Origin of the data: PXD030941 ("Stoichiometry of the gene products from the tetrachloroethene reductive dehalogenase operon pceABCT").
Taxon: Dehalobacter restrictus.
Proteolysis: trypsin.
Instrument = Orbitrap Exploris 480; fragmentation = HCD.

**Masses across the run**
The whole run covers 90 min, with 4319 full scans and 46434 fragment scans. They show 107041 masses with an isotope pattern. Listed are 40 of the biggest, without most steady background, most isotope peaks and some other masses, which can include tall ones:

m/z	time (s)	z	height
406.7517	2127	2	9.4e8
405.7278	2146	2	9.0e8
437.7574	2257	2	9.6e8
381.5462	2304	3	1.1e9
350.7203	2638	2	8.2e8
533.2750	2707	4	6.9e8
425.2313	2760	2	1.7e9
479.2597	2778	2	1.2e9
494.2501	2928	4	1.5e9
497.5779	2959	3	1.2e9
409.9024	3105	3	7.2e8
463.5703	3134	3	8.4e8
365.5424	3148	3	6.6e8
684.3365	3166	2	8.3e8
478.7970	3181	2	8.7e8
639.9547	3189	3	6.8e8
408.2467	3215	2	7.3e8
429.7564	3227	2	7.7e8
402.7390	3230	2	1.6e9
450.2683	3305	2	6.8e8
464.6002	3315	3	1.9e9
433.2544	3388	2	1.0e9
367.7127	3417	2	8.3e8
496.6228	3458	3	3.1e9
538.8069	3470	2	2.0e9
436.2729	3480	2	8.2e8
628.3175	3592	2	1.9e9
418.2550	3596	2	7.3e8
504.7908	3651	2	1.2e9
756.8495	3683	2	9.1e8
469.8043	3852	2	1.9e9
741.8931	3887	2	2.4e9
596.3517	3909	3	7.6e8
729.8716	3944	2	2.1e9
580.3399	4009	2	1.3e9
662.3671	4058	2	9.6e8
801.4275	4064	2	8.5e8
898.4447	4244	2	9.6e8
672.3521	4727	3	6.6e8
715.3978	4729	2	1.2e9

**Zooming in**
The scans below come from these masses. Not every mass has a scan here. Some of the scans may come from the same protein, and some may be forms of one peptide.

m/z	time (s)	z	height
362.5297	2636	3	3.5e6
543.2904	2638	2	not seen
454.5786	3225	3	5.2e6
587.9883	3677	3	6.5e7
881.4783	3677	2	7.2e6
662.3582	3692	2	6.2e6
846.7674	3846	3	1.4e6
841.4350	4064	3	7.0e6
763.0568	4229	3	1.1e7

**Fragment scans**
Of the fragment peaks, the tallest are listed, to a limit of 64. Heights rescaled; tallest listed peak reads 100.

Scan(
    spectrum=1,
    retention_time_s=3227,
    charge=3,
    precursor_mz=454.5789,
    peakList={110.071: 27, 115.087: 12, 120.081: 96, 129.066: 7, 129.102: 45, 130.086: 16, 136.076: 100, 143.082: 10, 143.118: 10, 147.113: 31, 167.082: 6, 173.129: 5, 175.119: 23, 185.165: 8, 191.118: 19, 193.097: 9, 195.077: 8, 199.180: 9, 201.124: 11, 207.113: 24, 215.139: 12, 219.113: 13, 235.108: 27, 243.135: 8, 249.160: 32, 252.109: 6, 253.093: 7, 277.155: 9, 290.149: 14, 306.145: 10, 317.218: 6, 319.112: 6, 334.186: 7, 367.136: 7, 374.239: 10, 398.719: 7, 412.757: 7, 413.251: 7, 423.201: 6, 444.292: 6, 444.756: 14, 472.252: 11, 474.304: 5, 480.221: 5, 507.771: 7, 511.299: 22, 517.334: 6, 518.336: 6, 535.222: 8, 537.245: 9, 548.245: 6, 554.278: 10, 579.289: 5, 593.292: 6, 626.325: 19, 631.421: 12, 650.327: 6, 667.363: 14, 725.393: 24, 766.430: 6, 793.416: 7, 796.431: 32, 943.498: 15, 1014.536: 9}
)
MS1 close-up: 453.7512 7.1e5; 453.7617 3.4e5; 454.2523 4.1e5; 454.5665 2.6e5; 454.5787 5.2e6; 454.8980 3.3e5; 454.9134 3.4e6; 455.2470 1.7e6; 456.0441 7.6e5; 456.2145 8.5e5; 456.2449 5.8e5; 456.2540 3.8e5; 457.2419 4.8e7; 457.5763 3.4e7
Peak assignments:
ion	m/z
Imm-H	110.07
internal-AA-CO	115.09
Imm-F	120.08
y(1)-H2O	129.10
y(1)-NH3	130.09
Imm-Y	136.08
internal-AA	143.08
y(1)	147.11
internal-AF-CO	191.12
internal-YA-CO	207.11
internal-AF	219.11
internal-YA	235.11
a(2)	249.16
internal-HN	252.11
internal-DH	253.09
b(2)	277.16
internal-AAF	290.15
internal-YAA	306.15
internal-DHN	367.14
y(3)	374.24
y(7) 2+	398.72
internal-AVDH	423.20
y(8) 2+	472.25
internal-DHNI	480.22
y(9) 2+	507.77
y(4)	511.30
y(5)	626.33
y(6)	725.39
y(7)	796.43
y(8)	943.50
y(9)	1014.54
Peptide matches:
* IYAAFAVDHNIK (confident, 99%)
Source protein: UbiD family decarboxylase (GQ588_10250, A0A857DJ56)

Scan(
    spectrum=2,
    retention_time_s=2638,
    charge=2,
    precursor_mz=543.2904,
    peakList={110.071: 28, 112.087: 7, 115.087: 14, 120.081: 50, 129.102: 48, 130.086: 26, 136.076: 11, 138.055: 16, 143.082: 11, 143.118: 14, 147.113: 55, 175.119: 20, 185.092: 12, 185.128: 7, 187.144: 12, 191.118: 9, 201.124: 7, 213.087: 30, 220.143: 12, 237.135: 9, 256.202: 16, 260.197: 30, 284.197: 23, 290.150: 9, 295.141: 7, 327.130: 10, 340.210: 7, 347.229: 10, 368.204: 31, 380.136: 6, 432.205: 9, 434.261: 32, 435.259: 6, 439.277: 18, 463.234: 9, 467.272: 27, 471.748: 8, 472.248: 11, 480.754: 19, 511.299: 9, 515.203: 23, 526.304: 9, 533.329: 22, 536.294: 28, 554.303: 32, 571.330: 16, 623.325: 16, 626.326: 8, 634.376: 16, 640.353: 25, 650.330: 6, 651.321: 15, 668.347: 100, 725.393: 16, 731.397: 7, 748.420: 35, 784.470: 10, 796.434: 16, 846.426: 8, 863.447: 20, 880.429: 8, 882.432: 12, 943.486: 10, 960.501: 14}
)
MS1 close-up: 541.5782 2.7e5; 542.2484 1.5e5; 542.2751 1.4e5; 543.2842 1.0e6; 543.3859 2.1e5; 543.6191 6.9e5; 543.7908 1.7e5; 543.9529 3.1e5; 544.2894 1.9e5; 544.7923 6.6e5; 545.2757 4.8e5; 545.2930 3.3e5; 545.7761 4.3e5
Relative to scan 1, the neutral mass is about 276.15 Da lighter. Shared peaks include that scan's y(1), y(4), y(5), y(6) and y(7).
Peak assignments:
ion	m/z
Imm-H	110.07
a(2)	115.09
Imm-F	120.08
y(1)-H2O	129.10
y(1)-NH3	130.09
b(2)	143.08
y(1)	147.11
y(2)	260.20
b(3)	290.15
y(4)	511.30
y(5)	626.33
y(6)	725.39
y(7)	796.43
Peptide matches:
* AAFAVDHNIK (confident, 99%)
Source protein: UbiD family decarboxylase (GQ588_10250, A0A857DJ56)

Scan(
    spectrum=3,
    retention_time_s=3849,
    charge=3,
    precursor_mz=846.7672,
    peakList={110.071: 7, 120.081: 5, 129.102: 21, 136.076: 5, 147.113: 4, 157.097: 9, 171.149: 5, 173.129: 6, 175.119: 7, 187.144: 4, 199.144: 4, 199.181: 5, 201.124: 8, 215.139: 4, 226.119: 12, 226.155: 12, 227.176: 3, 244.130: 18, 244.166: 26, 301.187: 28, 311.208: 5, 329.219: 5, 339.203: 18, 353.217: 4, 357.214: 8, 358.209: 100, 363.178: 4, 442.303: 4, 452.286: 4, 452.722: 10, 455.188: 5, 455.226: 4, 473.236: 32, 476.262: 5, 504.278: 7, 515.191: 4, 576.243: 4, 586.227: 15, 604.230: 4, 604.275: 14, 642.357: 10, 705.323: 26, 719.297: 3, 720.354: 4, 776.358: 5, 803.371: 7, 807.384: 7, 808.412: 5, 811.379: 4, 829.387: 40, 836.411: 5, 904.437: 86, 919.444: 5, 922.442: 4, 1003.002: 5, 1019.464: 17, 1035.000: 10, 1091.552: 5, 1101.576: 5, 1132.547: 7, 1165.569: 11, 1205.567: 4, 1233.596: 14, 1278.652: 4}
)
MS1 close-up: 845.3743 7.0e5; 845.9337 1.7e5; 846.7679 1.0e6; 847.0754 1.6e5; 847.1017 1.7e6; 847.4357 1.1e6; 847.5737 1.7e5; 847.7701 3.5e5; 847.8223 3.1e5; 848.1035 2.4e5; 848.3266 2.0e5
Peak assignments:
ion	m/z
Imm-H	110.07
a(2)	129.10
b(2)	157.10
internal-SI-CO	173.13
y(1)	175.12
internal-TL-CO	187.14
internal-IL-CO	199.18
internal-SI	201.12
internal-TL	215.14
b(3)-H2O	226.12
internal-IL	227.18
b(3)	244.13
a(4)	329.22
b(4)-H2O	339.20
b(4)	357.21
y(3)-NH3	358.21
internal-PQH	363.18
b(5)-H2O	452.29
y(8) 2+	452.72
internal-LPQH	476.26
y(4)	504.28
y(6)	720.35
y(7)	807.38
y(8)	904.44
y(17) 2+	922.44
y(19)-CH4SO 2+	1003.00
y(9)	1019.46
y(19) 2+	1035.00
y(20) 2+	1091.55
y(10)	1132.55
y(11)	1233.60
Peptide matches:
* GVSILPQHLGM[+15.9949]GVTLDPSTDELSR (confident, 99%)
Source protein: UbiD family decarboxylase (GQ588_10250, A0A857DJ56)

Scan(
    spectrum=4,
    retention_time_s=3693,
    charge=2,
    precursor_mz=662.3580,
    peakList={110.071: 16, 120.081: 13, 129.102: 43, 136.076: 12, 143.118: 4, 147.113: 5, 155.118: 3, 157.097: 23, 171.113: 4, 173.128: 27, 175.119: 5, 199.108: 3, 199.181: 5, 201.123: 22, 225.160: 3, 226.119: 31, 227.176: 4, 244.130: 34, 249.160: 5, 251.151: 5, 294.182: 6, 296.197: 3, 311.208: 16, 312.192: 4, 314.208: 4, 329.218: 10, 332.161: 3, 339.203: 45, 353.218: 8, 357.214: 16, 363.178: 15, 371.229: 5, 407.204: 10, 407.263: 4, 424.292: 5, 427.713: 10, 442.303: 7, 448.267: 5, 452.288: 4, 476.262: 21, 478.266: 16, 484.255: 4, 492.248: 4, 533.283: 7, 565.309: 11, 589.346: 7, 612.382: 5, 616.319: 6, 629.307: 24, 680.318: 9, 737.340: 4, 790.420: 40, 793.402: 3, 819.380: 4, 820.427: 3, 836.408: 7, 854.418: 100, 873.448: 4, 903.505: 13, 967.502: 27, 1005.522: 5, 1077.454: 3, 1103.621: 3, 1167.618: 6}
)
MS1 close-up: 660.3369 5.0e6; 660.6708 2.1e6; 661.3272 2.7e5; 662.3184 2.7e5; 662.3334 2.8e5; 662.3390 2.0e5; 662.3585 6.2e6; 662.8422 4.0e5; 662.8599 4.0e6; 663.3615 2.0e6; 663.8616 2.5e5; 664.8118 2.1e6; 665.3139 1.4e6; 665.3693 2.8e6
Against scan 3, this peptide measures about 1214.58 Da lighter. The peaks in common include that scan's b(2), b(3) and b(4). Shifted by that mass, divided by the ion's charge: scan 3's y(19) 2+ to 427.71 (y(8) 2+ here), y(20) 2+ to 484.26 (y(9) 2+ here).
Peak assignments:
ion	m/z
Imm-H	110.07
a(2)	129.10
internal-LG-CO	143.12
b(2)	157.10
internal-LG	171.11
internal-SI-CO	173.13
internal-IL-CO	199.18
internal-SI	201.12
b(3)-H2O	226.12
internal-IL	227.18
b(3)	244.13
internal-HL	251.15
internal-SIL-H2O	296.20
internal-SIL	314.21
a(4)	329.22
b(4)-H2O	339.20
b(4)	357.21
internal-PQH	363.18
y(8) 2+	427.71
b(5)-H2O	452.29
internal-LPQH	476.26
y(9) 2+	484.26
y(5)	492.25
internal-PQHLG	533.28
y(6)-CH4SO	565.31
y(6)	629.31
internal-PQHLGM[+15.9949]	680.32
y(8)-CH4SO	790.42
y(8)	854.42
y(9)-CH4SO	903.51
y(9)	967.50
y(11)-CH4SO	1103.62
y(11)	1167.62
Peptide matches:
* GVSILPQHLGM[+15.9949]GV (confident, 99%)
Source protein: UbiD family decarboxylase (GQ588_10250, A0A857DJ56)

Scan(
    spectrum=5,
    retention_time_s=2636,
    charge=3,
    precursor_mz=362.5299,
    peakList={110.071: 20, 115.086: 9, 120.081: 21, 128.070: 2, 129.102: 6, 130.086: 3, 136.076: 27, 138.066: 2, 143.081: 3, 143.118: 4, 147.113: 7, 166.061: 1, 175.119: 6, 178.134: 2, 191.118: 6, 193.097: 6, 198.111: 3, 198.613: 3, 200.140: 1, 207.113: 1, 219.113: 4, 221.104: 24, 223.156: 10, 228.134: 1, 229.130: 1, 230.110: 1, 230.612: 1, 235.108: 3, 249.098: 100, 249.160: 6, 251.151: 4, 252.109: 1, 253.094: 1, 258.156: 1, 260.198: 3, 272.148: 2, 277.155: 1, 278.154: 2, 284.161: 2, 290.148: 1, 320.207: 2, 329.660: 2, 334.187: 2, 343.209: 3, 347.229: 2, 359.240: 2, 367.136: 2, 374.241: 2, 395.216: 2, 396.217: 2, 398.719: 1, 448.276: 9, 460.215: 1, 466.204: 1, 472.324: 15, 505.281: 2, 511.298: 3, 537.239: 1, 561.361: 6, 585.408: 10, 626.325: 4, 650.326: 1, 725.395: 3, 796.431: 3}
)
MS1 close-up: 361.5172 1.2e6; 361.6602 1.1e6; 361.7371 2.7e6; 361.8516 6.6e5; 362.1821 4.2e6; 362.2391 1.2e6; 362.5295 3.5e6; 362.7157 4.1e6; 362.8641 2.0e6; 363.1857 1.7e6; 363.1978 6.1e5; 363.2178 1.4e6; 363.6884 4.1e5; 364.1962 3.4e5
Same neutral mass as scan 2, in a different charge state and at about the same time. Shared peaks include scan 2's b(2), b(3), y(1), y(2), y(4), y(5), y(6) and y(7).
Peak assignments:
ion	m/z
Imm-H	110.07
a(2)	115.09
Imm-F	120.08
y(1)-H2O	129.10
y(1)-NH3	130.09
b(2)	143.08
y(1)	147.11
y(2)	260.20
b(3)	290.15
internal-DHN	367.14
y(3)	374.24
y(7) 2+	398.72
internal-VDHN	466.20
y(4)	511.30
y(5)	626.33
y(6)	725.40
y(7)	796.43
Peptide matches:
* AAFAVDHNIK (confident, 99%)
Source protein: UbiD family decarboxylase (GQ588_10250, A0A857DJ56)

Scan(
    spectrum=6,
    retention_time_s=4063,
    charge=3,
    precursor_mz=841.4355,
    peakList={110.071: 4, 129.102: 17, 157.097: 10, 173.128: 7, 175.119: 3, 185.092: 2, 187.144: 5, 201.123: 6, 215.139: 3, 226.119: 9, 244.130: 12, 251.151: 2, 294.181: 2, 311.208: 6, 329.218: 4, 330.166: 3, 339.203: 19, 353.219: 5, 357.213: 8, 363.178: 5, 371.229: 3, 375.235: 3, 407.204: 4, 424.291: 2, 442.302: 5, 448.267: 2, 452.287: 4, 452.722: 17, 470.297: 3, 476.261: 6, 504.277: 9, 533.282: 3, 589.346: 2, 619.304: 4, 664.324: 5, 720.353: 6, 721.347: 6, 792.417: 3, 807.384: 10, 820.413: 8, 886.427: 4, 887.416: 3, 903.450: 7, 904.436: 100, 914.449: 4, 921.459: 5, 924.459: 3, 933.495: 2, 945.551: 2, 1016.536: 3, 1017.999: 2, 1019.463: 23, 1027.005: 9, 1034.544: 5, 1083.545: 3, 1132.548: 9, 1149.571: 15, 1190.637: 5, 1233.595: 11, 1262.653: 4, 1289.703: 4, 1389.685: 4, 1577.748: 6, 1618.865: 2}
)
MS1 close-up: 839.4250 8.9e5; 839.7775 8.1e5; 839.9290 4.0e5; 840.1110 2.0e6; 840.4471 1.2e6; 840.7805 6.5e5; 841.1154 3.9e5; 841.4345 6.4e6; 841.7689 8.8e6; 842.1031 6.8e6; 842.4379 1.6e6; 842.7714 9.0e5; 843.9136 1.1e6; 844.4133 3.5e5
Compared with scan 3, this peptide measures about 16.00 Da lighter. The peaks in common include that scan's y(4), y(6), y(7), y(8), y(8) 2+, y(9), y(10) and y(11). Moved by the same mass, divided by the ion's charge: scan 3's y(17) 2+ to 914.45, y(19) 2+ to 1027.01, y(20) 2+ to 1083.55.
Peak assignments:
ion	m/z
Imm-H	110.07
a(2)	129.10
b(2)	157.10
internal-SI-CO	173.13
y(1)	175.12
internal-PS	185.09
internal-TL-CO	187.14
internal-SI	201.12
internal-TL	215.14
b(3)-H2O	226.12
b(3)	244.13
internal-HL	251.15
a(4)	329.22
internal-TLD	330.17
b(4)-H2O	339.20
b(4)	357.21
internal-PQH	363.18
internal-GVTL	371.23
y(3)	375.24
a(5)	442.30
b(5)-H2O	452.29
y(8) 2+	452.72
b(5)	470.30
internal-LPQH	476.26
y(4)	504.28
internal-PQHLG	533.28
y(5)	619.30
internal-PQHLGM	664.32
y(6)	720.35
y(7)	807.38
y(8)-H2O	886.43
y(8)-NH3	887.42
y(8)	904.44
y(17) 2+	914.45
b(9)	945.55
y(19)-H2O 2+	1018.00
y(9)	1019.46
y(19) 2+	1027.01
y(20) 2+	1083.55
y(10)	1132.55
b(12)	1190.64
y(11)	1233.60
b(13)	1289.70
y(13)	1389.69
y(15)	1577.75
b(16)	1618.87
Peptide matches:
* GVSILPQHLGMGVTLDPSTDELSR (confident, 99%)
Source protein: UbiD family decarboxylase (GQ588_10250, A0A857DJ56)

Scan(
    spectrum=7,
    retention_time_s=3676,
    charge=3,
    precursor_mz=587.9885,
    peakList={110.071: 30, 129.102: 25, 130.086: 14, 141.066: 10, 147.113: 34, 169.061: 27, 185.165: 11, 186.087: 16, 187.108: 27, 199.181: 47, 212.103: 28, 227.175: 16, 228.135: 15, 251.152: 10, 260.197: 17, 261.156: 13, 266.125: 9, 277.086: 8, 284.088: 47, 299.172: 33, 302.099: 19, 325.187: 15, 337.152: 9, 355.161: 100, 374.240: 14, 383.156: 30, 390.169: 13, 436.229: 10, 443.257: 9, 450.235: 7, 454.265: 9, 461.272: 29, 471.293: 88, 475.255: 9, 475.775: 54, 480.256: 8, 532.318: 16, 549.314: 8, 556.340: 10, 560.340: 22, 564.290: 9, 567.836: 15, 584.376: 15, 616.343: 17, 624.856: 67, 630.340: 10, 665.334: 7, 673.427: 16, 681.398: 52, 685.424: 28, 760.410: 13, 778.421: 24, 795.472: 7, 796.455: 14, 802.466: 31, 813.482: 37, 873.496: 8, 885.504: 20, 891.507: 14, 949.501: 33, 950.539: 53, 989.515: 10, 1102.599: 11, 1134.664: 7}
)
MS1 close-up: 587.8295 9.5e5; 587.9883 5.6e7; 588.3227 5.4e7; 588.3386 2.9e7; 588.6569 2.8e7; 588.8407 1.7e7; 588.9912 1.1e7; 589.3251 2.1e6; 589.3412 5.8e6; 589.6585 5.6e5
Peak assignments:
ion	m/z
Imm-H	110.07
y(1)-H2O	129.10
y(1)-NH3	130.09
y(1)	147.11
b(2)-H2O	169.06
internal-NA	186.09
internal-PN	212.10
internal-LN	228.14
internal-LH	251.15
y(2)	260.20
internal-HQ	266.13
b(3)-H2O	284.09
internal-LNA	299.17
b(3)	302.10
internal-LPN	325.19
y(3)	374.24
b(4)-H2O	383.16
internal-NALH	436.23
y(4)-NH3	454.27
y(4)	471.29
y(8) 2+	475.78
internal-LHQT	480.26
y(9) 2+	532.32
y(10) 2+	567.84
y(5)	584.38
y(11)-NH3 2+	616.34
y(11) 2+	624.86
y(12) 2+	681.40
y(6)	685.42
y(7)-H2O	795.47
y(7)-NH3	796.46
y(7)	813.48
y(8)	950.54
y(10)	1134.66
Peptide matches:
* EGDVLNALHQTLPNIK (confident, 99%)
Source protein: UbiD family decarboxylase (GQ588_10250, A0A857DJ56)
Another precursor seems to contribute: LLM[+15.9949]ELVSLNK (2+), giving b(2) 227.18, y(2) 261.16, y(4) 461.27, y(5) 560.34, y(6) 673.43, y(7) 802.47, y(8) 949.50

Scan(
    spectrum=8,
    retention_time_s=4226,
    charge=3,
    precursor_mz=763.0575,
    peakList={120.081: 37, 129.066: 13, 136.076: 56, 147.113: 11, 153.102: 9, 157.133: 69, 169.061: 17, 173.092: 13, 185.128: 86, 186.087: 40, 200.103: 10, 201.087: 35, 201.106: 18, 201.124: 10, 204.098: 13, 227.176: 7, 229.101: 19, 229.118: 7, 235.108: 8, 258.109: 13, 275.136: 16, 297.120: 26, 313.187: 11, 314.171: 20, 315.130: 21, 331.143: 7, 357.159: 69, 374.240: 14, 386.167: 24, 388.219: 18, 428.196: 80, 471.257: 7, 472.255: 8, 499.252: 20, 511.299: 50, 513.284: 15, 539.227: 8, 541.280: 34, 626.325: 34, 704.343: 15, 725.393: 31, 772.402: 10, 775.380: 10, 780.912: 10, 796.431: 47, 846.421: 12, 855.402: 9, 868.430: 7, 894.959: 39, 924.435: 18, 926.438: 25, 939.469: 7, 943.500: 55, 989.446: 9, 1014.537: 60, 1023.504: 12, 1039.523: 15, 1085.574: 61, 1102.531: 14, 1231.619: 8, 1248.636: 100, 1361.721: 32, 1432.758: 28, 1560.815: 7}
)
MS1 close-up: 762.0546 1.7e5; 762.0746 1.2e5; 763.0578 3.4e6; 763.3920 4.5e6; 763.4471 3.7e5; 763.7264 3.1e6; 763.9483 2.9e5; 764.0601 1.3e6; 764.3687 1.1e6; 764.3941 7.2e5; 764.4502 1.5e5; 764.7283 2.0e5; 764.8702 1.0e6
Against scan 1, the neutral mass is about 925.44 Da heavier. Shared peaks include that scan's y(3), y(4), y(5), y(6), y(7), y(8), y(8) 2+ and y(9).
Peak assignments:
ion	m/z
Imm-F	120.08
Imm-Y	136.08
y(1)	147.11
a(2)	157.13
internal-AE-CO	173.09
b(2)	185.13
internal-GQ	186.09
internal-QA	200.10
internal-AE	201.09
internal-PM-CO	201.11
internal-PM	229.10
internal-YA	235.11
internal-AEG	258.11
internal-EGQ-H2O	297.12
internal-QAI	313.19
b(3)	314.17
internal-EGQ	315.13
internal-MQA	331.14
internal-QPM	357.16
y(3)	374.24
internal-AEGQ	386.17
internal-PMQA	428.20
a(5)	471.26
y(8) 2+	472.26
b(5)	499.25
y(4)	511.30
internal-PMQAI	541.28
y(5)	626.33
internal-PMQAIY	704.34
y(6)	725.39
y(14)-NH3 2+	772.40
y(14) 2+	780.91
y(7)	796.43
b(8)	855.40
y(16) 2+	894.96
b(9)	926.44
y(8)	943.50
y(9)	1014.54
b(10)	1039.52
y(10)	1085.57
y(11)-NH3	1231.62
y(11)	1248.64
y(12)	1361.72
y(13)	1432.76
y(14)	1560.82
Peptide matches:
* IAEGQPMQAIYAAFAVDHNIK (confident, 99%)
Source protein: UbiD family decarboxylase (GQ588_10250, A0A857DJ56)

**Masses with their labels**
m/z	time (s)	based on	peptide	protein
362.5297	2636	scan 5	AAFAVDHNIK	UbiD family decarboxylase (A0A857DJ56)
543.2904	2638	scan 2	AAFAVDHNIK	UbiD family decarboxylase (A0A857DJ56)
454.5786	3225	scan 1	IYAAFAVDHNIK	UbiD family decarboxylase (A0A857DJ56)
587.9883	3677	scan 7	EGDVLNALHQTLPNIK	UbiD family decarboxylase (A0A857DJ56)
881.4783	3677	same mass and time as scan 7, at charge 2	EGDVLNALHQTLPNIK	UbiD family decarboxylase (A0A857DJ56)
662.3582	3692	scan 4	GVSILPQHLGM[+15.9949]GV	UbiD family decarboxylase (A0A857DJ56)
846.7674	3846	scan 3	GVSILPQHLGM[+15.9949]GVTLDPSTDELSR	UbiD family decarboxylase (A0A857DJ56)
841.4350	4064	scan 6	GVSILPQHLGMGVTLDPSTDELSR	UbiD family decarboxylase (A0A857DJ56)
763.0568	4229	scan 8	IAEGQPMQAIYAAFAVDHNIK	UbiD family decarboxylase (A0A857DJ56)

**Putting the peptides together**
- Scans 1, 2, 3, 4, 5, 6, 7 and 8: 6 peptides of UbiD family decarboxylase (GQ588_10250, A0A857DJ56). These scans cover residues 309-324, 345-365 and 395-418 of its 455 residues.